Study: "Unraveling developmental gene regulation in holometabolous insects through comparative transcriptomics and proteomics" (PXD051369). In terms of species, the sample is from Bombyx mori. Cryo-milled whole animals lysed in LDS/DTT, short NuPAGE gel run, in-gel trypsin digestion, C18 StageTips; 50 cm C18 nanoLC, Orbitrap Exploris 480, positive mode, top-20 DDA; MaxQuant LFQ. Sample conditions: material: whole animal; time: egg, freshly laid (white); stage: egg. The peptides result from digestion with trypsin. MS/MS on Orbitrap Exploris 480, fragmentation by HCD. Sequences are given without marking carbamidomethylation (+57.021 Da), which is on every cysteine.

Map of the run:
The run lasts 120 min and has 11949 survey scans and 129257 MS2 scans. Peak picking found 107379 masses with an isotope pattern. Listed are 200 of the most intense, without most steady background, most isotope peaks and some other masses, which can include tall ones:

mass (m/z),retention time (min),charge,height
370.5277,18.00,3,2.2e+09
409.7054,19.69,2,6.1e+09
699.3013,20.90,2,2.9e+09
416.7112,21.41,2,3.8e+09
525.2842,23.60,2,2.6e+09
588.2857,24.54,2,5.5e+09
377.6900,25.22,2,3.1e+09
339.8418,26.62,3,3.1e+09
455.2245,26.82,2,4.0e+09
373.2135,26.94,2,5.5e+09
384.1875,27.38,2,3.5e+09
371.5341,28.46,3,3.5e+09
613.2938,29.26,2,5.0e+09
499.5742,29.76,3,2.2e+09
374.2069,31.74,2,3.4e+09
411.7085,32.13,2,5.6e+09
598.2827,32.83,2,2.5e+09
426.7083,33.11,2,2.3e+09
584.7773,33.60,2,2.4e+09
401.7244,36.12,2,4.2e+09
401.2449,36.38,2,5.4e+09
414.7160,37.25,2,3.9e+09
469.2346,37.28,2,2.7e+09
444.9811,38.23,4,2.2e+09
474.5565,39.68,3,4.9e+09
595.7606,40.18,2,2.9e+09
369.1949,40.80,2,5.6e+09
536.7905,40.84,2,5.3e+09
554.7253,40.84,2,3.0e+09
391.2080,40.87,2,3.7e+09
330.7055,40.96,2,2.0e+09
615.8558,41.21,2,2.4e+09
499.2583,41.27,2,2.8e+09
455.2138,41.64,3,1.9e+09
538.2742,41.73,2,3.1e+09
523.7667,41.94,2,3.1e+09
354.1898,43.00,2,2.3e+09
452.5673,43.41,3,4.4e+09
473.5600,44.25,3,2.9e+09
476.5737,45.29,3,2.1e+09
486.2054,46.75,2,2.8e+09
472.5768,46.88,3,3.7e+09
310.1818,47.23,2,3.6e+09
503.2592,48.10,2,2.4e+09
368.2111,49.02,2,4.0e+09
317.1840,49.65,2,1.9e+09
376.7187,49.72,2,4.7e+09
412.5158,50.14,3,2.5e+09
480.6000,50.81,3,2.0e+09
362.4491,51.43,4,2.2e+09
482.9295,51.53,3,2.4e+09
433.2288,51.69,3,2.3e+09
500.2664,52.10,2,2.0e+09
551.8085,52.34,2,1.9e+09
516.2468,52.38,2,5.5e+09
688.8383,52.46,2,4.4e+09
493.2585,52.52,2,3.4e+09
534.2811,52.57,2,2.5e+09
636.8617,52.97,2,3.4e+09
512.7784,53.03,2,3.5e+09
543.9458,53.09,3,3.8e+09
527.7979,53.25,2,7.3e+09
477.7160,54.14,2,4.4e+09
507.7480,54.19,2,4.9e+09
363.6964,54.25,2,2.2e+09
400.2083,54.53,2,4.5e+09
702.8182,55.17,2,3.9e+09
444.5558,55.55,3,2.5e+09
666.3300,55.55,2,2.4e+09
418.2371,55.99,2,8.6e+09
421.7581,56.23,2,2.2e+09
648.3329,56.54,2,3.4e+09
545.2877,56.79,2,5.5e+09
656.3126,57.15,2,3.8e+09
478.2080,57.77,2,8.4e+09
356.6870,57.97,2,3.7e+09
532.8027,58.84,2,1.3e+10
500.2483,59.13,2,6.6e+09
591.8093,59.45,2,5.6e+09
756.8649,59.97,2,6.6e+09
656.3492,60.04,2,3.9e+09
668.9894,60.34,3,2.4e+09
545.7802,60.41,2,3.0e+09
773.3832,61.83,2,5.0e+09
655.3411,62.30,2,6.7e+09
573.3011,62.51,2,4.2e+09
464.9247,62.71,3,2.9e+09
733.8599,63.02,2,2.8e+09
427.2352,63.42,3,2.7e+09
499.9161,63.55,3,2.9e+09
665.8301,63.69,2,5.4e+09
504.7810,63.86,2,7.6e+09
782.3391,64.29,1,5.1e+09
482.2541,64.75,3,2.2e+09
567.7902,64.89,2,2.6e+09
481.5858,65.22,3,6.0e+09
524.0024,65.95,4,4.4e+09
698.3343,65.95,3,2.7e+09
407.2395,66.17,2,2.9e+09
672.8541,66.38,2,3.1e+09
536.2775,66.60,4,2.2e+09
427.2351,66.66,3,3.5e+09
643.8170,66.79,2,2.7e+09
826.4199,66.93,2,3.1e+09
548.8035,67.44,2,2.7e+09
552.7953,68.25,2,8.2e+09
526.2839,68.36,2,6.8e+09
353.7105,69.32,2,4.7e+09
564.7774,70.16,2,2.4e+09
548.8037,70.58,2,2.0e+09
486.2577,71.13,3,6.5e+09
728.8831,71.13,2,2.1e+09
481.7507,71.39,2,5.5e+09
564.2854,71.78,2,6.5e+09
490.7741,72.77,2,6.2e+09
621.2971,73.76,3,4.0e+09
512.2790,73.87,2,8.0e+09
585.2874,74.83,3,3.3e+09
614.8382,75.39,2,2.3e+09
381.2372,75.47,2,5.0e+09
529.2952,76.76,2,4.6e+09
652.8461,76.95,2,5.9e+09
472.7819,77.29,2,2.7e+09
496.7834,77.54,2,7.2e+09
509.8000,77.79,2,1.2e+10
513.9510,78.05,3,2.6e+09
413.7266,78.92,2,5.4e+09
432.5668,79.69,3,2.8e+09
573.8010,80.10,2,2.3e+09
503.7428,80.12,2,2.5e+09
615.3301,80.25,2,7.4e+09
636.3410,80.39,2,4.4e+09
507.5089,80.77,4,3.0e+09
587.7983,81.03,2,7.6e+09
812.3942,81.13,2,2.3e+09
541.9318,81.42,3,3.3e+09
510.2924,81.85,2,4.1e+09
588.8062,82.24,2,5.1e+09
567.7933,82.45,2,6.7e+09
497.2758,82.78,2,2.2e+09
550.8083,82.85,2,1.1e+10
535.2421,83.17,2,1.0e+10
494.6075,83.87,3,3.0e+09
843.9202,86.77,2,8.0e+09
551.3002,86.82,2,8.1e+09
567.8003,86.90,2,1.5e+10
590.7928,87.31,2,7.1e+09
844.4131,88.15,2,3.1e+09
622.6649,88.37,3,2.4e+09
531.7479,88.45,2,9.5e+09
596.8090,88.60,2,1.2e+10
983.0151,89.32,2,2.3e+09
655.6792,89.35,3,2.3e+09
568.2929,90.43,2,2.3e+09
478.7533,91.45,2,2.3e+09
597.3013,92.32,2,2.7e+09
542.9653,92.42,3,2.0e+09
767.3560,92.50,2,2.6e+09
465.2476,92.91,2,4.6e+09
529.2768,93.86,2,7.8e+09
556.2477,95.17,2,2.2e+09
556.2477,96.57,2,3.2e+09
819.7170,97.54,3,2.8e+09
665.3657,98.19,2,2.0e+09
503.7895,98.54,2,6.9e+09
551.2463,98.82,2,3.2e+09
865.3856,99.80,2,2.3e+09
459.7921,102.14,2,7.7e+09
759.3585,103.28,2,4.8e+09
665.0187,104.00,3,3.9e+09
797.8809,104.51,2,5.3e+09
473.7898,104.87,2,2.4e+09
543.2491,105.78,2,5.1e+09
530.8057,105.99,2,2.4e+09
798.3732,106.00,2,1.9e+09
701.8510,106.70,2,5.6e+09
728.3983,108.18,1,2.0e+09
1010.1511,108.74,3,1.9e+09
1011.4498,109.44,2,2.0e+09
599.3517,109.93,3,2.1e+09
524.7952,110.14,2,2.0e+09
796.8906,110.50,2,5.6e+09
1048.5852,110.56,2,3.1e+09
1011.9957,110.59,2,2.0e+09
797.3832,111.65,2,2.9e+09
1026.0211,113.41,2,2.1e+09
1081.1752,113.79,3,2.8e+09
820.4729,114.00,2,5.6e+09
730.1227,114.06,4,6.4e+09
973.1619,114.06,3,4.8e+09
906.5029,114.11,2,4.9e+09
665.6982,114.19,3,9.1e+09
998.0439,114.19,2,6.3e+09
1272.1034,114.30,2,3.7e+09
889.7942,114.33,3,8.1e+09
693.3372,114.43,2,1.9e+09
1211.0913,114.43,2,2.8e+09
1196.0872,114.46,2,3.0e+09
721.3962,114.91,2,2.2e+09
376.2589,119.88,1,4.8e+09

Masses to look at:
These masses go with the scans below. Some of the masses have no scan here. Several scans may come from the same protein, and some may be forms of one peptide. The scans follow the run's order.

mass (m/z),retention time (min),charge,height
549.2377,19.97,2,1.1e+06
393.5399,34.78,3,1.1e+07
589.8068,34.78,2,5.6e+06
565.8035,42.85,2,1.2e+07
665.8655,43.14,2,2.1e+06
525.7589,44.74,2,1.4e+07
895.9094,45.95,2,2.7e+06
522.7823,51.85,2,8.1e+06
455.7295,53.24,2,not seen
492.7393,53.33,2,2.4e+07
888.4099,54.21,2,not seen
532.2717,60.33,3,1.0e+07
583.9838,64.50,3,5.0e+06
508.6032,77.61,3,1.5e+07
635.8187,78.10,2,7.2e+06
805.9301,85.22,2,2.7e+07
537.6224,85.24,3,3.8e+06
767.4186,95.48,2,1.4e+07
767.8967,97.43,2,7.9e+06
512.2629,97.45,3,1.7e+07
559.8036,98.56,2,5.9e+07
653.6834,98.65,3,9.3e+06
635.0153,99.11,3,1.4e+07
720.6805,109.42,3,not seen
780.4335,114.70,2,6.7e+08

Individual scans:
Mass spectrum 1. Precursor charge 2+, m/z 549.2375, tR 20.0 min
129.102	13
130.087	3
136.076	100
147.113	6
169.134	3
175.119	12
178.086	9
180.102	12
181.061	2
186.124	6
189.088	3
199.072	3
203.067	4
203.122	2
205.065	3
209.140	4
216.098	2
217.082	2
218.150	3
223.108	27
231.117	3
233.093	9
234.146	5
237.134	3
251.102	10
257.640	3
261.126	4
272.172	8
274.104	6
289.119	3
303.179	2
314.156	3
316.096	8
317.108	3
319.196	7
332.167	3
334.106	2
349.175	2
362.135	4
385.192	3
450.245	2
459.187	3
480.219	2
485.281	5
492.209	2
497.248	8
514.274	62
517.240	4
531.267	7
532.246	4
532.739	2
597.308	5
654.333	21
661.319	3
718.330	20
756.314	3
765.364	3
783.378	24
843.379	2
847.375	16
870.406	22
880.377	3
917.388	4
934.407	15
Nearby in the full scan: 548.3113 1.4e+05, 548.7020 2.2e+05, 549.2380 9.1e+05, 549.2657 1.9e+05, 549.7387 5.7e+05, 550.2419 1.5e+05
Plausible peptides:
* YSEGM(ox)PNQR (99%)
From: Serine hydroxymethyltransferase (692975, Q2F5L3)
Peak labels: {"immonium Y": 136.08, "y1": 175.12, "int. SE-CO": 189.09, "int. SE-H2O": 199.07, "int. GM(ox)": 205.07, "int. SE": 217.08, "a2": 223.11, "b2-H2O": 233.09, "b2": 251.10, "y4^2+": 257.64, "int. SEG": 274.10, "y2": 303.18, "int. EGM(ox)-H2O": 316.10, "int. EGM(ox)": 334.11, "b3-H2O": 362.14, "y8-NH3^2+": 459.19, "y4-NH3": 497.25, "y4": 514.27, "p-CH4SO^2+": 517.24, "y5-CH4SO": 597.31, "y6-CH4SO": 654.33, "y5": 661.32, "y6": 718.33, "y7-CH4SO": 783.38, "y7": 847.38, "y8-CH4SO": 870.41, "y8-NH3": 917.39, "y8": 934.41}

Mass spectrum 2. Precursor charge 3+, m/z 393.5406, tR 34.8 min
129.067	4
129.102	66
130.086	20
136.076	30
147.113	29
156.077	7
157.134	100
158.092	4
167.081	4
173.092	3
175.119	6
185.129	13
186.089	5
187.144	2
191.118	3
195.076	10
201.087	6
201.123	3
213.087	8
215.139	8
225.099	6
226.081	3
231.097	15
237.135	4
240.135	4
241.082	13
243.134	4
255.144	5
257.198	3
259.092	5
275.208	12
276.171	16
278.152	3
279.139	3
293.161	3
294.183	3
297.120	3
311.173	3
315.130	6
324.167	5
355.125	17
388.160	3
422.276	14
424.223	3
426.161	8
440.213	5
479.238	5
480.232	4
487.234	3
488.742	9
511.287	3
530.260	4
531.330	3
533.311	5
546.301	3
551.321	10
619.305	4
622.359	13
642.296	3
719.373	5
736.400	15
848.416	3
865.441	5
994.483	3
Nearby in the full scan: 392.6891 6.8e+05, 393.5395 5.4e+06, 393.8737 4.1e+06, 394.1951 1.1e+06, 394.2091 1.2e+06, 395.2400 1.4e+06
Plausible peptides:
* AIEENAEFKK (99%)
From: Serine hydroxymethyltransferase (692975, Q2F5L3)
Peak labels: {"y1-H2O": 129.10, "y1-NH3": 130.09, "y1": 147.11, "a2": 157.13, "int. NA-CO": 158.09, "int. AE-CO": 173.09, "b2": 185.13, "int. NA": 186.09, "int. AE": 201.09, "int. IE-CO": 215.14, "int. EE-CO": 231.10, "int. EE-H2O": 241.08, "int. IE": 243.13, "y2-H2O": 257.20, "int. EE": 259.09, "y2": 275.21, "int. FK": 276.17, "int. ENA-H2O": 297.12, "int. ENA": 315.13, "y3": 422.28, "y7-H2O^2+": 424.22, "y8-H2O^2+": 488.74, "y4-H2O": 533.31, "y4": 551.32, "y5": 622.36, "y6-NH3": 719.37, "y6": 736.40, "y7-NH3": 848.42, "y7": 865.44, "y8": 994.48}

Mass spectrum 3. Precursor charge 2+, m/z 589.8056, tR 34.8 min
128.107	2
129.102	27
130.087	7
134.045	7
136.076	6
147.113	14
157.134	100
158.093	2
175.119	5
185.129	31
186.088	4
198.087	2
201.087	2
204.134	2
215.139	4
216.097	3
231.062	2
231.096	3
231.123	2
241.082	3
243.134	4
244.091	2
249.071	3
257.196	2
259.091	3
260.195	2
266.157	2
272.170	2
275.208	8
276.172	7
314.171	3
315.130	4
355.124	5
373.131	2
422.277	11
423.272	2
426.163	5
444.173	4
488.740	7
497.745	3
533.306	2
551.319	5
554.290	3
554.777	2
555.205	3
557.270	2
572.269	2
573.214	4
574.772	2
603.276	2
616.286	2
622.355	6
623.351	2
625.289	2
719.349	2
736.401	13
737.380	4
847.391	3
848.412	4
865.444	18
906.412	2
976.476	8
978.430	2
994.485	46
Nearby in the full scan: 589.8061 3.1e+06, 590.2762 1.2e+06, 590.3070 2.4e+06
The same neutral mass as scan 2, in a different charge state and at about the same time. Shared peaks include that scan's y1, y2, y3, y4, y5, y6, y7 and y8.
Plausible peptides:
* AIEENAEFKK (99%)
From: Serine hydroxymethyltransferase (692975, Q2F5L3)
Peak labels: {"y1-H2O": 129.10, "y1-NH3": 130.09, "y1": 147.11, "a2": 157.13, "int. NA-CO": 158.09, "b2": 185.13, "int. NA": 186.09, "int. AE": 201.09, "int. IE-CO": 215.14, "int. EN-CO": 216.10, "int. EE-CO": 231.10, "int. EE-H2O": 241.08, "int. IE": 243.13, "int. EN": 244.09, "y2-H2O": 257.20, "int. EE": 259.09, "y2": 275.21, "int. FK": 276.17, "b3": 314.17, "int. ENA": 315.13, "y3": 422.28, "int. EENA": 444.17, "y8-H2O^2+": 488.74, "y8^2+": 497.75, "y4-H2O": 533.31, "y4": 551.32, "y9^2+": 554.29, "y5": 622.36, "y6": 736.40, "y7-NH3": 848.41, "y7": 865.44, "y8-H2O": 976.48, "y8": 994.49}

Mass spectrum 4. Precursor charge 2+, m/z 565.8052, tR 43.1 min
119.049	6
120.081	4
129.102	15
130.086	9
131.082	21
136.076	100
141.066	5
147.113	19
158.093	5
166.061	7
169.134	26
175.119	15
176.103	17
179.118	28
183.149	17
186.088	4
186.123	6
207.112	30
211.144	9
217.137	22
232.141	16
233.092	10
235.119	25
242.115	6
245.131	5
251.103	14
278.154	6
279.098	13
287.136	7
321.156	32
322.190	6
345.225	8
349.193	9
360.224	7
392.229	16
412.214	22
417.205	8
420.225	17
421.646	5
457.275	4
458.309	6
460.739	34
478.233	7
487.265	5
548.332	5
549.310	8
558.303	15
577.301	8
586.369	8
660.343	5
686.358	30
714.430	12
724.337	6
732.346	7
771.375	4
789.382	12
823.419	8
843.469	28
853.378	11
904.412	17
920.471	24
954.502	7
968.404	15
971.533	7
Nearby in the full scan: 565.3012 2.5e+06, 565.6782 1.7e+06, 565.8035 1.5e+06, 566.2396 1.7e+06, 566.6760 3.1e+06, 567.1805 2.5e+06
Plausible peptides:
* PLPHQASGPAR (99%)
From: Eukaryotic translation initiation factor 4E transporter-like (A0A8R2QZT8)
Peak labels: {"y1-NH3": 158.09, "y1": 175.12, "a2": 183.15, "b2": 211.14, "int. SGP": 242.12, "b5-H2O^2+": 278.15, "int. QAS": 287.14, "y8^2+": 412.21, "y9^2+": 460.74, "y5": 487.27, "y6": 558.30, "y7": 686.36, "b8-NH3": 771.38, "y8": 823.42, "y9": 920.47}

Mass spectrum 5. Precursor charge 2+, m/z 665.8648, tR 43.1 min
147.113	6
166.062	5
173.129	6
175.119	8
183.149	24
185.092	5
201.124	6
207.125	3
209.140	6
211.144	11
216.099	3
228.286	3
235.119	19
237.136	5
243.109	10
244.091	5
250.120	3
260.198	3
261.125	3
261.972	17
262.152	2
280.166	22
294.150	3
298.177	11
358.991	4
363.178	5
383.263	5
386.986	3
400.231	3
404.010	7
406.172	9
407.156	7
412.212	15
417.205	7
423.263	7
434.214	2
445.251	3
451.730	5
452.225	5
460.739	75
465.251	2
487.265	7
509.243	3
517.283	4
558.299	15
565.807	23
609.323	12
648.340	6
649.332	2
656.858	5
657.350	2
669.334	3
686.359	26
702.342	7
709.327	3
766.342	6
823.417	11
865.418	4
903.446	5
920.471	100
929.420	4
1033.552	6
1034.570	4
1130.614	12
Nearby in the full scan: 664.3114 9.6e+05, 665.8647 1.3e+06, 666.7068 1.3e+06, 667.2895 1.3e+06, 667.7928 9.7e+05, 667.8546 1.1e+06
Relative to scan 4, the neutral mass is about 200.12 Da heavier. Shared peaks include that scan's y1, y5, y6, y7, y8, y8^2+, y9 and y9^2+.
Plausible peptides:
* LSPLPHQASGPAR (99%)
From: Eukaryotic translation initiation factor 4E transporter-like (A0A8R2QZT8)
Peak labels: {"a2": 173.13, "y1": 175.12, "int. PL-CO": 183.15, "int. SP": 185.09, "b2": 201.12, "int. PH-CO": 207.13, "int. PL": 211.14, "int. ASG": 216.10, "int. PH": 235.12, "b3-H2O": 280.17, "b3": 298.18, "int. PHQ": 363.18, "y4": 400.23, "y8^2+": 412.21, "int. PHQA": 434.21, "y9-H2O^2+": 451.73, "y9-NH3^2+": 452.23, "y9^2+": 460.74, "y5": 487.27, "y10^2+": 517.28, "y6": 558.30, "y11^2+": 565.81, "y12^2+": 609.32, "p-H2O^2+": 656.86, "p-NH3^2+": 657.35, "y7-NH3": 669.33, "y7": 686.36, "y8": 823.42, "y9-NH3": 903.45, "y9": 920.47, "y10": 1033.55, "y11": 1130.61}

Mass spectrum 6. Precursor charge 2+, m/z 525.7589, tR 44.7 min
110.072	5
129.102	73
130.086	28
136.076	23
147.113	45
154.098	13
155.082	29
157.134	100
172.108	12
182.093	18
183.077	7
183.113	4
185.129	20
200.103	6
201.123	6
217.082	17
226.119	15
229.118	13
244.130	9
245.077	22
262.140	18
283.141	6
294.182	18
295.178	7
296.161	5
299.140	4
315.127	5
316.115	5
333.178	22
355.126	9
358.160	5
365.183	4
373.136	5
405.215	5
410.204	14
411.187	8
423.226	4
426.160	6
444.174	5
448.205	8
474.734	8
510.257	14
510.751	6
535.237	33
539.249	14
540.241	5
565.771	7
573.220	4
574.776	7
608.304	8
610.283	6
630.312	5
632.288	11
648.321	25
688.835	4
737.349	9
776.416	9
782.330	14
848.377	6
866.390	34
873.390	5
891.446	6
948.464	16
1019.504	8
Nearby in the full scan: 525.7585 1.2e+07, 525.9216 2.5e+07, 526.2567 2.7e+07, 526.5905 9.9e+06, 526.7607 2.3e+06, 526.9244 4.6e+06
Relative to scan 3, the neutral mass is about 128.09 Da lighter. The peaks in common include that scan's b2 and y1. Moved by the same mass: that scan's y3 to 294.18 (y2 here), y4 to 423.23 (y3 here), y6 to 608.30 (y5 here), y7 to 737.35 (y6 here), y8 to 866.39 (y7 here).
Plausible peptides:
* AIEENAEFK (99%)
From: Serine hydroxymethyltransferase (692975, Q2F5L3)
Peak labels: {"y1-H2O": 129.10, "y1-NH3": 130.09, "y1": 147.11, "a2": 157.13, "b2": 185.13, "y2": 294.18, "b3-H2O": 296.16, "int. EEN-H2O": 355.13, "int. EEN": 373.14, "y3-H2O": 405.22, "y3": 423.23, "int. EENA": 444.17, "b5-H2O": 539.25, "y5": 608.30, "b6-H2O": 610.28, "y6": 737.35, "y7-H2O": 848.38, "y7": 866.39}
Probably mixed in: QALDEAGDKLSDADK/3 at m/z 525.92, with b2 200.10, y2 262.14, y3 333.18, y4 448.21, y5 535.24, y6 648.32, y7 776.42, y8 891.45, y9 948.46, y10 1019.50

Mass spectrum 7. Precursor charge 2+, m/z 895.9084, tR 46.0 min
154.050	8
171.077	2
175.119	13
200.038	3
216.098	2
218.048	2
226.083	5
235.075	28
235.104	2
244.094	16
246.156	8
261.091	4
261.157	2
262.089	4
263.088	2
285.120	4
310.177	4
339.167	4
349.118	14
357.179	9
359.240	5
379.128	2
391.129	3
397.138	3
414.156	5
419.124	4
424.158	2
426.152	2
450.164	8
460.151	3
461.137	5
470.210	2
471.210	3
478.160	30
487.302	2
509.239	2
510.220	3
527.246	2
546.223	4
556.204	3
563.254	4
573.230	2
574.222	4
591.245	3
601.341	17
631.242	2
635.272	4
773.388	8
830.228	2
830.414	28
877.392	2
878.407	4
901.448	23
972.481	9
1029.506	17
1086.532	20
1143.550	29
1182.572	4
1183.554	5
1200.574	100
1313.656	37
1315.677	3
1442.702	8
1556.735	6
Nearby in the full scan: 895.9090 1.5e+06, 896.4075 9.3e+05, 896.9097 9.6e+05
Plausible peptides:
* SM(ox)NELGGGGAAGGDNQLAR (99%)
From: Eukaryotic translation initiation factor 4E transporter-like (A0A8R2QZT8)
Peak labels: {"b2-CH4SO": 171.08, "y1": 175.12, "int. NE-CO": 216.10, "int. NE-H2O": 226.08, "b2": 235.08, "int. NE": 244.09, "y2": 246.16, "b3-CH4SO": 285.12, "int. NEL-H2O": 339.17, "b3": 349.12, "int. NEL": 357.18, "y3": 359.24, "int. M(ox)NE": 391.13, "a4": 450.16, "b4-H2O": 460.15, "b4-NH3": 461.14, "b4": 478.16, "y4": 487.30, "b5-CH4SO": 527.25, "a5": 563.25, "b5-H2O": 573.23, "b5-NH3": 574.22, "b5": 591.25, "y5": 601.34, "b6-NH3": 631.24, "y7": 773.39, "y8": 830.41, "y9": 901.45, "y10": 972.48, "y11": 1029.51, "y12": 1086.53, "y13": 1143.55, "y14-H2O": 1182.57, "y14-NH3": 1183.55, "y14": 1200.57, "y15": 1313.66, "y16": 1442.70, "y17": 1556.74}

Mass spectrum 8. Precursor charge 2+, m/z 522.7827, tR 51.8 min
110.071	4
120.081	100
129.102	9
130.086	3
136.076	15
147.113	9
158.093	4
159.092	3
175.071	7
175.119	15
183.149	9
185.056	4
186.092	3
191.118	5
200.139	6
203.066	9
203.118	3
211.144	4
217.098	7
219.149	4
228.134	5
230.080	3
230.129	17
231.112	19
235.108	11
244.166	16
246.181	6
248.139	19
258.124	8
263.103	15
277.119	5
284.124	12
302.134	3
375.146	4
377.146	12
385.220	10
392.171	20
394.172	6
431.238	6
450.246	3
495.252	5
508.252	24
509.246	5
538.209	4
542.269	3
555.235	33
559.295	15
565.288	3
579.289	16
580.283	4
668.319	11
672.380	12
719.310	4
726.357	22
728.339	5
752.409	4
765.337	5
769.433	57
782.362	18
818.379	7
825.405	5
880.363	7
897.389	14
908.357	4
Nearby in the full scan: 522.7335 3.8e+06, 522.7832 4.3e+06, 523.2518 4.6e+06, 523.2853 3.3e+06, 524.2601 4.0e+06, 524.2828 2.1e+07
Plausible peptides:
* QFPLQQQR (99%)
From: Eukaryotic translation initiation factor 4E transporter-like (A0A8R2QZT8)
Peak labels: {"immonium F": 120.08, "y1-NH3": 158.09, "y1": 175.12, "a2": 248.14, "b2-H2O": 258.12, "y6^2+": 385.22, "y3": 431.24, "y4-NH3": 542.27, "y4": 559.30, "y5": 672.38, "y6-NH3": 752.41, "y6": 769.43}

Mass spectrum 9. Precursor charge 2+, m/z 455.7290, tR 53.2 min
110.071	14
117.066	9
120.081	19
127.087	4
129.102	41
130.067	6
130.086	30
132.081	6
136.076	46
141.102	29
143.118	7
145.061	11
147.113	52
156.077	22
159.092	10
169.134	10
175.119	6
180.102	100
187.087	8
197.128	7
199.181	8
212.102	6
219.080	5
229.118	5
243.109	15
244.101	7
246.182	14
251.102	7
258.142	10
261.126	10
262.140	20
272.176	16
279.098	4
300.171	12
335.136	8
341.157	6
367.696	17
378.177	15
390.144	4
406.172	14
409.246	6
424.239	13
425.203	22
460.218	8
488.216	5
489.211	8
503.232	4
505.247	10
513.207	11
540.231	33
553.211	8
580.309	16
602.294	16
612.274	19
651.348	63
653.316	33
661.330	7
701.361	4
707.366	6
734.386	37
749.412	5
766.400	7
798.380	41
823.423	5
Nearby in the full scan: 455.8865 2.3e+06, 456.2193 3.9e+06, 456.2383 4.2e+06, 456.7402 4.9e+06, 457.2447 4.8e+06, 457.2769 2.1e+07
Plausible peptides:
* SGLIDYDK (99%)
From: Serine hydroxymethyltransferase (692975, Q2F5L3)
Peak labels: {"a2": 117.07, "y1-H2O": 129.10, "y1-NH3": 130.09, "immonium Y": 136.08, "b2": 145.06, "y1": 147.11, "b3": 258.14, "y2": 262.14, "y3": 425.20, "y4": 540.23, "y5": 653.32, "y6": 766.40, "y7": 823.42}

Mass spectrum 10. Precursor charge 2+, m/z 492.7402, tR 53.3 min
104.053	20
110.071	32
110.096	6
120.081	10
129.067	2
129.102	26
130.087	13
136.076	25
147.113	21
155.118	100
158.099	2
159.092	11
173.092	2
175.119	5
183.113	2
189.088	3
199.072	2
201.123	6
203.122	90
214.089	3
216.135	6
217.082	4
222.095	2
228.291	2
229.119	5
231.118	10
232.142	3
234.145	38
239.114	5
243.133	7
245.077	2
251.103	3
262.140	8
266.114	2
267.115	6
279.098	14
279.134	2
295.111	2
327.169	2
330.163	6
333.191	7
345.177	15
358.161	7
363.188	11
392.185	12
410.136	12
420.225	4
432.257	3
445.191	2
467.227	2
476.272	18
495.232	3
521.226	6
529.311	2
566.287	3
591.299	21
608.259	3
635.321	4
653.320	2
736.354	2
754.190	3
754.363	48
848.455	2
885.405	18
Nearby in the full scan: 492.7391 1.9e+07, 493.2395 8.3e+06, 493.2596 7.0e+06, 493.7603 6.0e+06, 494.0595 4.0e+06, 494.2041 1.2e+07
Plausible peptides:
* VMYDLESK (99%)
From: Serine hydroxymethyltransferase (692975, Q2F5L3)
Peak labels: {"immonium M": 104.05, "y1-H2O": 129.10, "y1-NH3": 130.09, "immonium Y": 136.08, "y1": 147.11, "int. ES-CO": 189.09, "int. ES-H2O": 199.07, "int. DL-CO": 201.12, "a2": 203.12, "y2-H2O": 216.14, "int. ES": 217.08, "int. DL": 229.12, "b2": 231.12, "y2": 234.15, "int. LE": 243.13, "int. YD-CO": 251.10, "int. MY-CO": 267.12, "int. YD": 279.10, "int. MY": 295.11, "y3-H2O": 345.18, "int. DLE": 358.16, "y3": 363.19, "int. YDL": 392.19, "int. MYD": 410.14, "int. DLES": 445.19, "y4": 476.27, "int. YDLE": 521.23, "y5": 591.30, "y6-H2O": 736.35, "y6": 754.36, "y7": 885.41}

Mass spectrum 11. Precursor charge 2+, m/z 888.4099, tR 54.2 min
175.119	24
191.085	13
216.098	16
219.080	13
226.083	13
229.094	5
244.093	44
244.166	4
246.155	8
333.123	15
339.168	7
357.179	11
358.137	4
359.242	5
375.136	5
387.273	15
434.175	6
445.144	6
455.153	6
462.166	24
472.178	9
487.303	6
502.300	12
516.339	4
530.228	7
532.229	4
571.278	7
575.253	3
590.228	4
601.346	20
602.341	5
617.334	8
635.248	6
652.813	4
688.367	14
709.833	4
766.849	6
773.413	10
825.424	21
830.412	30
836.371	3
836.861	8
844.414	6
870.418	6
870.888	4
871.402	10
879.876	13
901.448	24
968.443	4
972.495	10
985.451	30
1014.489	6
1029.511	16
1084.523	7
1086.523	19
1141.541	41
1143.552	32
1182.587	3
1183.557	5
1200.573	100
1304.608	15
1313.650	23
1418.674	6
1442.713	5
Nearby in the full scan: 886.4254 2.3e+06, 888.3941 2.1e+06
Plausible peptides:
* SMNELGGGGAAGGDNQLAR at M+1 (99%)
From: Eukaryotic translation initiation factor 4E transporter-like (A0A8R2QZT8)
Peak labels: {"y1": 175.12, "a2": 191.09, "int. NE-CO": 216.10, "b2": 219.08, "int. NE-H2O": 226.08, "int. GGGG": 229.09, "int. NE": 244.09, "y2": 246.16, "b3": 333.12, "int. NEL-H2O": 339.17, "int. NEL": 357.18, "int. DNQ": 358.14, "y3": 359.24, "int. MNE": 375.14, "b4-NH3": 445.14, "b4": 462.17, "y4": 487.30, "b5": 575.25, "y5": 601.35, "y8": 830.41, "y9": 901.45, "y10": 972.50, "y11": 1029.51, "y12": 1086.52, "y13": 1143.55, "y14-NH3": 1183.56, "y14": 1200.57, "y15": 1313.65, "y16": 1442.71}

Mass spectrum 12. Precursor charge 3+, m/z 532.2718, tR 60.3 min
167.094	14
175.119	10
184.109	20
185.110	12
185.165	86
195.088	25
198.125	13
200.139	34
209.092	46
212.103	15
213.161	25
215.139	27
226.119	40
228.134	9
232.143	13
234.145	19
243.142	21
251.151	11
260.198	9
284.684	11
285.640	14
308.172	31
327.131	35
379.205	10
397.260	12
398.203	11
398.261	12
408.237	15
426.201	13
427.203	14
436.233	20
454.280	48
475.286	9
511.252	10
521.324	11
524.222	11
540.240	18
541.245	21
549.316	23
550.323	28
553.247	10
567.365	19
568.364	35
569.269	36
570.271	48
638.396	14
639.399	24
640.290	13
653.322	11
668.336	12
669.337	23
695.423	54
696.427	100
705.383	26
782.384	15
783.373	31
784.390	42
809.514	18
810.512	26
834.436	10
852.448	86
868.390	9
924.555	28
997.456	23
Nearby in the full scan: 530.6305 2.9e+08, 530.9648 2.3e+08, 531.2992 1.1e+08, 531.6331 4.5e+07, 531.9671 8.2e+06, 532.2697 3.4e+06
Plausible peptides:
* IENLKEEVENYSK (50%)
From: Serine hydroxymethyltransferase (692975, Q2F5L3), if the peptide is right
Peak labels: {"a2": 215.14, "y2": 234.15, "y3-H2O": 379.21, "y7-NH3^2+": 426.20, "y4": 511.25, "y5": 640.29, "y11-NH3^2+": 668.34, "y7": 868.39, "y8": 997.46}

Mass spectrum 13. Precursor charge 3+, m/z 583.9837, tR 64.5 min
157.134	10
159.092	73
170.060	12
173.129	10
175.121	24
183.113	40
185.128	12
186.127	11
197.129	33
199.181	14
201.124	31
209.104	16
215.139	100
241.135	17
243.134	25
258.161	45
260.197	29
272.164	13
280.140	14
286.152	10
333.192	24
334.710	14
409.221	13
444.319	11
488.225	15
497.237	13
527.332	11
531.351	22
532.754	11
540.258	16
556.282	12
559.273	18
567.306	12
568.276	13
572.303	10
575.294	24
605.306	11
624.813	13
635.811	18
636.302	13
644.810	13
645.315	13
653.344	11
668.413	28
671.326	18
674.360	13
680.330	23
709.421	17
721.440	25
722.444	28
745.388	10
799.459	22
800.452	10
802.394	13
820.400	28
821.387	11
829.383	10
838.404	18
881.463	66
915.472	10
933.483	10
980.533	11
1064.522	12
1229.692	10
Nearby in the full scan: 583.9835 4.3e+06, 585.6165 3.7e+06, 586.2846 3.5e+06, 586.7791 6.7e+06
Plausible peptides:
* ELAAHTQSIMHSALIK (90%)
From: Eukaryotic translation initiation factor 4E transporter-like (A0A8R2QZT8)
Peak labels: {"a2": 215.14, "b2": 243.13, "y2": 260.20, "int. AAH": 280.14, "y6^2+": 334.71, "int. HSAL": 409.22, "y4": 444.32, "y5": 531.35, "b10-H2O^2+": 532.75, "b6-H2O": 605.31, "b12-H2O^2+": 644.81, "b12-H2O^2+ 13C": 645.32, "y6": 668.41, "y12-H2O^2+": 674.36, "b13-H2O^2+": 680.33, "y7": 799.46, "b8-H2O": 820.40, "b8-NH3": 821.39, "b8": 838.40, "b9-H2O": 933.48, "b10-H2O": 1064.52}

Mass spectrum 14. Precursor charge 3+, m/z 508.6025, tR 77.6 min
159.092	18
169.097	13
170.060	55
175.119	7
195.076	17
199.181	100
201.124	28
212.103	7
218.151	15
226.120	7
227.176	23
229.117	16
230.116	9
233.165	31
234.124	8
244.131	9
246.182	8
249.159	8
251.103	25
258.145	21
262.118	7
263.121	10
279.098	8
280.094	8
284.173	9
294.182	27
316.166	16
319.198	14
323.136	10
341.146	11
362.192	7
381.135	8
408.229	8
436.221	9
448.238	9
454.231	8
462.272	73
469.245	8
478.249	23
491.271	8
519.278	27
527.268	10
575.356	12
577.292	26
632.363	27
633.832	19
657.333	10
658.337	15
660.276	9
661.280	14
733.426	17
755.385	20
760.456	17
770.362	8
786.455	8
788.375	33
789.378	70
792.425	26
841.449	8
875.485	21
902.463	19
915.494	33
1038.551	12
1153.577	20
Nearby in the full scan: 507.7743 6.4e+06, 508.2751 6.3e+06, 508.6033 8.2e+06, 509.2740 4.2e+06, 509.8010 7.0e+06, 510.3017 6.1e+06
Compared with scan 9, the neutral mass is about 613.34 Da heavier. Recurring here: that scan's b3. Shifted by that mass: scan 9's y1 to 760.46 (y7 here), y2 to 875.49 (y8 here), y3 to 1038.55 (y9 here), y4 to 1153.58 (y10 here).
Plausible peptides:
* SGLIDYDKLAETAK (99%)
From: Serine hydroxymethyltransferase (692975, Q2F5L3)
Peak labels: {"y2-NH3": 201.12, "y2": 218.15, "b3": 258.15, "y3": 319.20, "y4": 448.24, "y5": 519.28, "y10^2+": 577.29, "y6": 632.36, "y11^2+": 633.83, "y7": 760.46, "y8": 875.49, "y9": 1038.55, "y10": 1153.58}

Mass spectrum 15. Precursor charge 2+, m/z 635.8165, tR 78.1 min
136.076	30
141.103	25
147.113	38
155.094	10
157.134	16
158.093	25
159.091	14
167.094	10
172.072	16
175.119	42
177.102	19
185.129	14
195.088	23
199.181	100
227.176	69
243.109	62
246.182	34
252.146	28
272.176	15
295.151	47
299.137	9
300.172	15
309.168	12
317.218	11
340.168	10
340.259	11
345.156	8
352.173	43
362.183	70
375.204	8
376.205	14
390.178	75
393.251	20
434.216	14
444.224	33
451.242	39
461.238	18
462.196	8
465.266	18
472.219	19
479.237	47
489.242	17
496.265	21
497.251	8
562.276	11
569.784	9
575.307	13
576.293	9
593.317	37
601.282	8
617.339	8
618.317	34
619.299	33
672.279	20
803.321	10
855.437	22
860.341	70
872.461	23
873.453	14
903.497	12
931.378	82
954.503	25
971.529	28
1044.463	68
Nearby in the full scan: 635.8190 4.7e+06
Plausible peptides:
* LIIAGMSCYSR (99%)
From: Serine hydroxymethyltransferase (692975, Q2F5L3)
Peak labels: {"immonium Y": 136.08, "y1-NH3": 158.09, "y1": 175.12, "a2": 199.18, "b2": 227.18, "b3": 340.26, "y5": 672.28, "y6": 803.32, "y7": 860.34, "y8": 931.38, "y9": 1044.46}

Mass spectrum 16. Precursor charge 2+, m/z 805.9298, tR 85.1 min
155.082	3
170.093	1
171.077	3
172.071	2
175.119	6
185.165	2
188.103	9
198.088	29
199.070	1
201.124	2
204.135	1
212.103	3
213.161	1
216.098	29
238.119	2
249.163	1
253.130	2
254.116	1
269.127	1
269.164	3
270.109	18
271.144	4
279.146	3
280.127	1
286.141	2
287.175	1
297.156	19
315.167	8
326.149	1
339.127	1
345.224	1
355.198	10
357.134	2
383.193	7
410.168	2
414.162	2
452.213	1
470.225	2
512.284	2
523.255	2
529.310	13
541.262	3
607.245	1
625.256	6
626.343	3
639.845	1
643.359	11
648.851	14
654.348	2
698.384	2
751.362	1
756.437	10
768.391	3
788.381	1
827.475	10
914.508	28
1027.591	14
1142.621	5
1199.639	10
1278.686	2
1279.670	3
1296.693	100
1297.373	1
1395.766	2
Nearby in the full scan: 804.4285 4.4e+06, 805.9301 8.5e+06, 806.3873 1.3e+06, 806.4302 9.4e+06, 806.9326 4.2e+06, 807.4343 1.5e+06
Plausible peptides:
* NTVPGDISALNPSGIR (99%)
From: Serine hydroxymethyltransferase (692975, Q2F5L3)
Peak labels: {"int. PG": 155.08, "y1": 175.12, "a2": 188.10, "b2-H2O": 198.09, "b2-NH3": 199.07, "int. TV": 201.12, "int. NP": 212.10, "b2": 216.10, "int. PGD": 270.11, "int. GDI": 286.14, "a3": 287.18, "b3-H2O": 297.16, "b3": 315.17, "y3": 345.22, "int. TVPG": 355.20, "int. PGDI": 383.19, "b5-NH3": 452.21, "int. PGDIS": 470.23, "y5-NH3": 512.28, "y5": 529.31, "int. PGDISA": 541.26, "y13-H2O^2+": 639.85, "y6": 643.36, "y13^2+": 648.85, "y14^2+": 698.38, "y7": 756.44, "y8": 827.48, "y9": 914.51, "y10": 1027.59, "y11": 1142.62, "y12": 1199.64, "y13-H2O": 1278.69, "y13-NH3": 1279.67, "y13": 1296.69, "y14": 1395.77}

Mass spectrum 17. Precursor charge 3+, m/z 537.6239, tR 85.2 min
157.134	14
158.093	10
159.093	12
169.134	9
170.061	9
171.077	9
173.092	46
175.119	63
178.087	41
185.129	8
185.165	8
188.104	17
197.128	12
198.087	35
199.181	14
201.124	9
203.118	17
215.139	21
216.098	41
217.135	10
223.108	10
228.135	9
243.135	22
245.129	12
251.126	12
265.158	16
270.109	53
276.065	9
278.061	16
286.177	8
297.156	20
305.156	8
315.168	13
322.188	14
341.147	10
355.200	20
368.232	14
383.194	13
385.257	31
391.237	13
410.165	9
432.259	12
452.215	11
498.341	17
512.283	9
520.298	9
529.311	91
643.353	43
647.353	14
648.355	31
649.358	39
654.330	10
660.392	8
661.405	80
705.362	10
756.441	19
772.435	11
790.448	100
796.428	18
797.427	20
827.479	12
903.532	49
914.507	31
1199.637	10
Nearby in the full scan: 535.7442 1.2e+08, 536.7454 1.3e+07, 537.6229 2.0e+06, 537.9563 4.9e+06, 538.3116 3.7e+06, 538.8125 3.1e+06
Same neutral mass as scan 16, at another charge and at about the same time. Shared peaks include that scan's b3, y1, y5, y6, y7, y8, y9 and y12.
Plausible peptides:
* NTVPGDISALNPSGIR (99%)
From: Serine hydroxymethyltransferase (692975, Q2F5L3)
Peak labels: {"y1-NH3": 158.09, "y1": 175.12, "a2": 188.10, "b2-H2O": 198.09, "b2": 216.10, "y5^2+": 265.16, "int. PGD": 270.11, "b3-H2O": 297.16, "b3": 315.17, "int. TVPG": 355.20, "int. PGDI": 383.19, "y4": 432.26, "b5-NH3": 452.22, "y5-NH3": 512.28, "y5": 529.31, "y6": 643.35, "y7": 756.44, "y8": 827.48, "y9": 914.51, "y12": 1199.64}
Probably mixed in: TAIEYIPLR/2 at m/z 538.31, with b2 173.09, b3 286.18, y3 385.26, y4 498.34, y5 661.41, y6 790.45, y7 903.53

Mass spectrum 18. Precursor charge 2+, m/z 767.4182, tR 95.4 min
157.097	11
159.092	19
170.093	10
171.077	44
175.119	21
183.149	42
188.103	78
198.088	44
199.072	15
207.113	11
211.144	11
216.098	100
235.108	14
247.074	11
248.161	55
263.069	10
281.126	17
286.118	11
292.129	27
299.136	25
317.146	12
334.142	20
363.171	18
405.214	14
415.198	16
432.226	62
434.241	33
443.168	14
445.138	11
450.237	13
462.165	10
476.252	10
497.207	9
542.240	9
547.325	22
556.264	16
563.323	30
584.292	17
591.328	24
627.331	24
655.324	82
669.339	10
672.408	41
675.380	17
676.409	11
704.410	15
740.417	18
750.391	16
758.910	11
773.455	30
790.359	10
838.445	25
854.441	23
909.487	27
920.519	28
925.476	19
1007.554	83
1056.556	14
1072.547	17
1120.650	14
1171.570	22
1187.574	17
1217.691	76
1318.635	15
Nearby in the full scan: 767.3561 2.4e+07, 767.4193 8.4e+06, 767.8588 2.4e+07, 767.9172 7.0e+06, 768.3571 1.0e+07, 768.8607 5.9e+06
Plausible peptides:
* QSTPISFTPTSVLR (99%)
From: Eukaryotic translation initiation factor 4E transporter-like (A0A8R2QZT8)
Peak labels: {"y1": 175.12, "a2": 188.10, "b2-H2O": 198.09, "b2-NH3": 199.07, "b2": 216.10, "b3-H2O": 299.14, "b3": 317.15, "y6": 672.41, "p-NH3^2+": 758.91, "y7": 773.46, "y8": 920.52, "y9": 1007.55, "y10": 1120.65, "y11": 1217.69}
Probably mixed in: NTM(ox)DFAYQLWTK/2 at m/z 767.36, with y2 248.16, y3 434.24, y4 547.33, y5 675.38, y6 838.45, y7 909.49, y8 1056.56

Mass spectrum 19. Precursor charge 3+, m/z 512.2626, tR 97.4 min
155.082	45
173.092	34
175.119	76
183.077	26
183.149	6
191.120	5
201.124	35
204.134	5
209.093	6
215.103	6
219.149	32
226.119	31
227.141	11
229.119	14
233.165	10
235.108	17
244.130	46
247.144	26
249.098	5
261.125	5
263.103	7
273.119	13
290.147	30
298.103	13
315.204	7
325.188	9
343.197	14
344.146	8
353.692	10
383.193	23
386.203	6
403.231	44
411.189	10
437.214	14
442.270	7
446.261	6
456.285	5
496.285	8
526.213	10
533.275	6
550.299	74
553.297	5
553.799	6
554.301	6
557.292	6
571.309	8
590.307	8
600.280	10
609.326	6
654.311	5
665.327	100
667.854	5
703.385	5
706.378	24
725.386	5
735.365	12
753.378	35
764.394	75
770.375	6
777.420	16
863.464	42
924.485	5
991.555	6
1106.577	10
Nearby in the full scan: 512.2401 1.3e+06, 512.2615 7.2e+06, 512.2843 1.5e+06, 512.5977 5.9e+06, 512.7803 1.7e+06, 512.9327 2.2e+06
Plausible peptides:
* EADIDKVVDFIDR (99%)
From: Serine hydroxymethyltransferase (692975, Q2F5L3)
Peak labels: {"a2": 173.09, "y1": 175.12, "b2-H2O": 183.08, "int. DI-CO": 201.12, "int. VD": 215.10, "int. DI": 229.12, "int. DF-CO": 235.11, "int. DK": 244.13, "int. DF": 263.10, "y2-NH3": 273.12, "y2": 290.15, "b3-H2O": 298.10, "int. DKV": 343.20, "int. DID": 344.15, "y3": 403.23, "b4-H2O": 411.19, "int. DKVV": 442.27, "int. IDKV": 456.29, "y8^2+": 496.29, "b5-H2O": 526.21, "y4-NH3": 533.28, "y4": 550.30, "y9^2+": 553.80, "y9^2+ 13C": 554.30, "b6-H2O": 654.31, "y5": 665.33, "y11^2+": 667.85, "b7-H2O": 753.38, "y6": 764.39, "y7": 863.46, "y8": 991.56, "y9": 1106.58}
Probably mixed in: VFAPYLEGK/2 at m/z 512.28, with y2 204.13, b2 247.14, y4 446.26, y5 609.33, y6 706.38, y7 777.42, y8 924.49

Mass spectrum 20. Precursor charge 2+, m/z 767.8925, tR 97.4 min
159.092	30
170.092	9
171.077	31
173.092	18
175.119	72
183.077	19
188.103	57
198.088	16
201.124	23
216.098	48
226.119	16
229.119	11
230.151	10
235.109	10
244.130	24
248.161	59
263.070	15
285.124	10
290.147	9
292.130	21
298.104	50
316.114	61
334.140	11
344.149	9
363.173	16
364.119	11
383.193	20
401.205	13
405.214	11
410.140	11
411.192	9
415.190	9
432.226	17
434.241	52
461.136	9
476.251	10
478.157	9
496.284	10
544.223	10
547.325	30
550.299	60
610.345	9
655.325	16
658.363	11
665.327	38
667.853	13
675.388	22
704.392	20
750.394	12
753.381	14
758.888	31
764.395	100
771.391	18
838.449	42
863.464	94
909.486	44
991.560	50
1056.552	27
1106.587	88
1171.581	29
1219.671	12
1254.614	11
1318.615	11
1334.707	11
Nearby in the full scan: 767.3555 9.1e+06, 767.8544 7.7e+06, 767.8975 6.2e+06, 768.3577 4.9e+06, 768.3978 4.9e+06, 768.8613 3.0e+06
Same neutral mass as scan 19, in a different charge state and at about the same time. Shared peaks include that scan's y4, y5, y6, y7, y8, y8^2+, y9 and y11^2+.
Plausible peptides:
* EADIDKVVDFIDR (99%)
From: Serine hydroxymethyltransferase (692975, Q2F5L3)
Peak labels: {"a2": 173.09, "y1": 175.12, "b2-H2O": 183.08, "int. DI-CO": 201.12, "int. DI": 229.12, "int. DK": 244.13, "y2": 290.15, "b3-H2O": 298.10, "b3": 316.11, "int. DID": 344.15, "b4-H2O": 411.19, "y8^2+": 496.28, "b5": 544.22, "y4": 550.30, "y10^2+": 610.35, "y5": 665.33, "y11^2+": 667.85, "b7-H2O": 753.38, "p-H2O^2+": 758.89, "y6": 764.40, "b7": 771.39, "y7": 863.46, "y8": 991.56, "y9": 1106.59, "y10": 1219.67, "y11": 1334.71}
Probably mixed in: NTM(ox)DFAYQLWTK/2 at m/z 767.36, with b2 216.10, y2 248.16, y3 434.24, y4 547.33, y5 675.39, y6 838.45, y7 909.49, y8 1056.55, y9 1171.58, y10 1318.62

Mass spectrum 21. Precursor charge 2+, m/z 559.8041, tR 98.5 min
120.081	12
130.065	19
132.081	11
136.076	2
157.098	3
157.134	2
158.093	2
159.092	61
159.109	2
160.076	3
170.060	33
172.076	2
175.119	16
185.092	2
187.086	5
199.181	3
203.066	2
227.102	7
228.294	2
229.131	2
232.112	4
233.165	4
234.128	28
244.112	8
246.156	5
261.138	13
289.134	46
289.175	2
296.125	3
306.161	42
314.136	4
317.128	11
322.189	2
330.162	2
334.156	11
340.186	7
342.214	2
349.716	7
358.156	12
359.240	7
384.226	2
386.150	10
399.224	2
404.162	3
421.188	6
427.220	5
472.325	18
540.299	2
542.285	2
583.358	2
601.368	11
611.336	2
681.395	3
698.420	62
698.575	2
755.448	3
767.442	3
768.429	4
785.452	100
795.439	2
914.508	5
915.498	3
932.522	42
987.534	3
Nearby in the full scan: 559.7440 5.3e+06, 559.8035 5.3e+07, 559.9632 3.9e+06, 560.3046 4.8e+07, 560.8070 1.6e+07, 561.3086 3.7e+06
Plausible peptides:
* WFSPELLAR (99%)
From: Eukaryotic translation initiation factor 4E transporter-like (A0A8R2QZT8)
Peak labels: {"immonium F": 120.08, "int. SP-CO": 157.10, "y1-NH3": 158.09, "immonium W": 159.09, "y1": 175.12, "int. SP": 185.09, "int. PE": 227.10, "y2-NH3": 229.13, "y2": 246.16, "int. SPE-H2O": 296.13, "a2": 306.16, "int. SPE": 314.14, "b2": 334.16, "int. PEL": 340.19, "y3-NH3": 342.21, "y6^2+": 349.72, "y3": 359.24, "y7-H2O^2+": 384.23, "b3": 421.19, "int. SPEL": 427.22, "y4": 472.33, "y5-H2O": 583.36, "y5": 601.37, "y6-NH3": 681.40, "y6": 698.42, "y7-H2O": 767.44, "y7-NH3": 768.43, "y7": 785.45, "y8-H2O": 914.51, "y8-NH3": 915.50, "y8": 932.52}

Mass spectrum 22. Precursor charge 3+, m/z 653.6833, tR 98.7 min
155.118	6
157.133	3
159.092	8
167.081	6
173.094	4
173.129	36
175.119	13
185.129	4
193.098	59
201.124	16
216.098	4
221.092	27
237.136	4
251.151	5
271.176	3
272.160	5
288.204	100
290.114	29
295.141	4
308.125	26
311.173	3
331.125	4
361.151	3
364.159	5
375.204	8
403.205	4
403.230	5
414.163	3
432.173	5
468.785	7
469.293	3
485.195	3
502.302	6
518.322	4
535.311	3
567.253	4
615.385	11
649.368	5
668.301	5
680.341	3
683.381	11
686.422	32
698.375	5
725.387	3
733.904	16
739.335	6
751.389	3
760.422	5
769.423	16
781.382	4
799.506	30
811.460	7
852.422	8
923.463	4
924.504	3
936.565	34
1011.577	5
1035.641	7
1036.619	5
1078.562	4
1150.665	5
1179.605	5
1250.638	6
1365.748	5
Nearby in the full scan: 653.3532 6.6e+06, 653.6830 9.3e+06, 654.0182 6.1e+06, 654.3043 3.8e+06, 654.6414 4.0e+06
Plausible peptides:
* GYSIATGGTDVHLALVDLR at M+1 (99%)
From: Serine hydroxymethyltransferase (692975, Q2F5L3)
Peak labels: {"int. IA-CO": 157.13, "int. AT": 173.09, "int. SI-CO": 173.13, "y1": 175.12, "int. IA": 185.13, "a2": 193.10, "int. SI": 201.12, "int. TGG": 216.10, "b2": 221.09, "int. VH": 237.14, "int. HL": 251.15, "y2-NH3": 271.18, "int. SIA": 272.16, "y2": 288.20, "b3-H2O": 290.11, "b3": 308.13, "int. GGTD": 331.13, "y3": 403.23, "y8^2+": 468.79, "y4": 502.30, "y9^2+": 518.32, "y5": 615.39, "y13^2+": 683.38, "y6": 686.42, "y14-NH3^2+": 725.39, "y14^2+": 733.90, "y15-H2O^2+": 760.42, "y15^2+": 769.42, "y7": 799.51, "y8": 936.57, "y9": 1035.64, "y10": 1150.67, "y13": 1365.75}

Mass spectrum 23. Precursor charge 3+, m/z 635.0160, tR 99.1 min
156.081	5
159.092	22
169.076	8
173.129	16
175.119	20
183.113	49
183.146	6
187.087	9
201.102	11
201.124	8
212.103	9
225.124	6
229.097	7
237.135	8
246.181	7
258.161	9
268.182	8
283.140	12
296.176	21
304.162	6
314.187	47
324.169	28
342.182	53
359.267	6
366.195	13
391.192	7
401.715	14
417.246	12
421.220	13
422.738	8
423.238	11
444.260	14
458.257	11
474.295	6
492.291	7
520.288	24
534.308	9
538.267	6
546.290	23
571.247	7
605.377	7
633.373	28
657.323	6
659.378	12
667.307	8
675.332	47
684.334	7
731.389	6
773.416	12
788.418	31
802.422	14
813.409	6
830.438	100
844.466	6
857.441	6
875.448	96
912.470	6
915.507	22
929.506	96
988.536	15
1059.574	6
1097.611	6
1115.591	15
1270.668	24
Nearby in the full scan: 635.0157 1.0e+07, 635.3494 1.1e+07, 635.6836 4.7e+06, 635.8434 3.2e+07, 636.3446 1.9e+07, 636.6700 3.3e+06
Plausible peptides:
* LPSVHVPNALSLEELER (98%)
From: Eukaryotic translation initiation factor 4E transporter-like (A0A8R2QZT8)
Peak labels: {"y1": 175.12, "int. PNA": 283.14, "y2": 304.16, "int. SVH": 324.17, "y3": 417.25, "int. PSVH": 421.22, "b8^2+": 422.74, "int. SVHV": 423.24, "b9^2+": 458.26, "int. PSVHV": 520.29, "b5": 534.31, "y4": 546.29, "a6": 605.38, "b6": 633.37, "y5-H2O": 657.32, "y5": 675.33, "y6": 788.42, "b8": 844.47, "y7-H2O": 857.44, "y7": 875.45, "b9": 915.51, "y8": 988.54, "y9": 1059.57, "b11-H2O": 1097.61, "y11": 1270.67}

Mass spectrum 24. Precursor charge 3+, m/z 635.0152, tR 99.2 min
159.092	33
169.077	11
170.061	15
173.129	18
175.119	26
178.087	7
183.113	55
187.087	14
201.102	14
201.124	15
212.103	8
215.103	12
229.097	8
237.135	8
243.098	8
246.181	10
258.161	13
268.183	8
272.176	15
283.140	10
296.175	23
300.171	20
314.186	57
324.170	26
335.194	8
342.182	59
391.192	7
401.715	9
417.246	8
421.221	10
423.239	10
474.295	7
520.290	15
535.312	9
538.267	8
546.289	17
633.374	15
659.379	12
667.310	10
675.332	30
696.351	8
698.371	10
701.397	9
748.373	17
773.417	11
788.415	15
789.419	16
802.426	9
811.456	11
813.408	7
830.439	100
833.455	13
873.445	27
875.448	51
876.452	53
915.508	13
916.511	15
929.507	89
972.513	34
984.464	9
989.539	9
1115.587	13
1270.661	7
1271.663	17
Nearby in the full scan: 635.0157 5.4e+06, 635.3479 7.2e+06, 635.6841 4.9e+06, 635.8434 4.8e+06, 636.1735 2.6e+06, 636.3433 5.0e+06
Same precursor as scan 23 and at about the same time. Recurring here: that scan's b9, y1, y3, y4, y5, y6, y7 and y11.
Plausible peptides:
* LPSVHVPNALSLEELER (85%)
From: Eukaryotic translation initiation factor 4E transporter-like (A0A8R2QZT8)
Peak labels: {"y1": 175.12, "y3": 417.25, "y4": 546.29, "b6": 633.37, "y5": 675.33, "y6": 788.42, "y7": 875.45, "y7 13C": 876.45, "b9": 915.51, "y11": 1270.66}

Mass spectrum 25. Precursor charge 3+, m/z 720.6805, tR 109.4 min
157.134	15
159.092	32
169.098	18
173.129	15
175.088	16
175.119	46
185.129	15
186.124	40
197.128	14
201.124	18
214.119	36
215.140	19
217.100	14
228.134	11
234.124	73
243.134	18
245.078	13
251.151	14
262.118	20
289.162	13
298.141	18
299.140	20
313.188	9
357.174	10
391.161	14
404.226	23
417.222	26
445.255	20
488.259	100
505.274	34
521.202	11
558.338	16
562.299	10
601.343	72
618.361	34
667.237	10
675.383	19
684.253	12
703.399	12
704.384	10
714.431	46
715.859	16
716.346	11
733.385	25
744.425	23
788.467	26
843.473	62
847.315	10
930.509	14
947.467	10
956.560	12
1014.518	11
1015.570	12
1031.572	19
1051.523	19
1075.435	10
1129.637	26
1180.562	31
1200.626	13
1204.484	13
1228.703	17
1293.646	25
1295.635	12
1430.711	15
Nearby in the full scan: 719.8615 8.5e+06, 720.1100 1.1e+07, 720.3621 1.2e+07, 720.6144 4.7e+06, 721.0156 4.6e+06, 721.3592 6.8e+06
Plausible peptides:
* YYGGNEYIDEIEILAQNR (99%)
From: Serine hydroxymethyltransferase (692975, Q2F5L3)
Peak labels: {"y1": 175.12, "y2": 289.16, "a2": 299.14, "int. LAQ": 313.19, "y3": 417.22, "y4": 488.26, "y5": 601.34, "b6-NH3": 667.24, "y6": 714.43, "y7": 843.47, "y8": 956.56, "b9": 1075.44, "y10": 1200.63, "b10": 1204.48}

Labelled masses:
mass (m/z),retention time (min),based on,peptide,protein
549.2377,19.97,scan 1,YSEGM(ox)PNQR,Serine hydroxymethyltransferase (Q2F5L3)
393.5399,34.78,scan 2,AIEENAEFKK,Serine hydroxymethyltransferase (Q2F5L3)
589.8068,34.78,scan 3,AIEENAEFKK,Serine hydroxymethyltransferase (Q2F5L3)
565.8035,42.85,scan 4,PLPHQASGPAR,Eukaryotic translation initiation factor 4E transporter-like (A0A8R2QZT8)
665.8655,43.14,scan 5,LSPLPHQASGPAR,Eukaryotic translation initiation factor 4E transporter-like (A0A8R2QZT8)
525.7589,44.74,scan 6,AIEENAEFK,Serine hydroxymethyltransferase (Q2F5L3)
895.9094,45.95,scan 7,SM(ox)NELGGGGAAGGDNQLAR,Eukaryotic translation initiation factor 4E transporter-like (A0A8R2QZT8)
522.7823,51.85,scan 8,QFPLQQQR,Eukaryotic translation initiation factor 4E transporter-like (A0A8R2QZT8)
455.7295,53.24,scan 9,SGLIDYDK,Serine hydroxymethyltransferase (Q2F5L3)
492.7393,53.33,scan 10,VMYDLESK,Serine hydroxymethyltransferase (Q2F5L3)
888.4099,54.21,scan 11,SMNELGGGGAAGGDNQLAR at M+1,Eukaryotic translation initiation factor 4E transporter-like (A0A8R2QZT8)
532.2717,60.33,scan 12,IENLKEEVENYSK (uncertain),"Serine hydroxymethyltransferase (Q2F5L3), if the peptide is right"
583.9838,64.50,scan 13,ELAAHTQSIMHSALIK,Eukaryotic translation initiation factor 4E transporter-like (A0A8R2QZT8)
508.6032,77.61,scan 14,SGLIDYDKLAETAK,Serine hydroxymethyltransferase (Q2F5L3)
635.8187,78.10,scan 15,LIIAGMSCYSR,Serine hydroxymethyltransferase (Q2F5L3)
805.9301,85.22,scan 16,NTVPGDISALNPSGIR,Serine hydroxymethyltransferase (Q2F5L3)
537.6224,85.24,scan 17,NTVPGDISALNPSGIR,Serine hydroxymethyltransferase (Q2F5L3)
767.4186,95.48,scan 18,QSTPISFTPTSVLR,Eukaryotic translation initiation factor 4E transporter-like (A0A8R2QZT8)
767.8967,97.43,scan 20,EADIDKVVDFIDR,Serine hydroxymethyltransferase (Q2F5L3)
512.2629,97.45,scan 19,EADIDKVVDFIDR,Serine hydroxymethyltransferase (Q2F5L3)
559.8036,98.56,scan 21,WFSPELLAR,Eukaryotic translation initiation factor 4E transporter-like (A0A8R2QZT8)
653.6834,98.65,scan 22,GYSIATGGTDVHLALVDLR at M+1,Serine hydroxymethyltransferase (Q2F5L3)
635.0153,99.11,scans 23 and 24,LPSVHVPNALSLEELER,Eukaryotic translation initiation factor 4E transporter-like (A0A8R2QZT8)
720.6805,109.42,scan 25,YYGGNEYIDEIEILAQNR,Serine hydroxymethyltransferase (Q2F5L3)
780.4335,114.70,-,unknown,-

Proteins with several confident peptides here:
- Scans 1, 2, 3, 6, 9, 10, 14, 15, 16, 17, 19, 20, 22 and 25: 11 peptides of Serine hydroxymethyltransferase (692975, Q2F5L3). These scans cover residues 57-83, 162-175, 181-191, 267-274, 329-347, 370-385, 398-410 and 432-441 of its 465 residues. Scan 12 may belong here too.
- Scans 4, 5, 7, 8, 11, 13, 18, 21, 23 and 24: 8 peptides of Eukaryotic translation initiation factor 4E transporter-like (A0A8R2QZT8). These scans cover residues 755-767, 773-788, 818-831, 894-901, 935-962 and 968-984 of its 994 residues.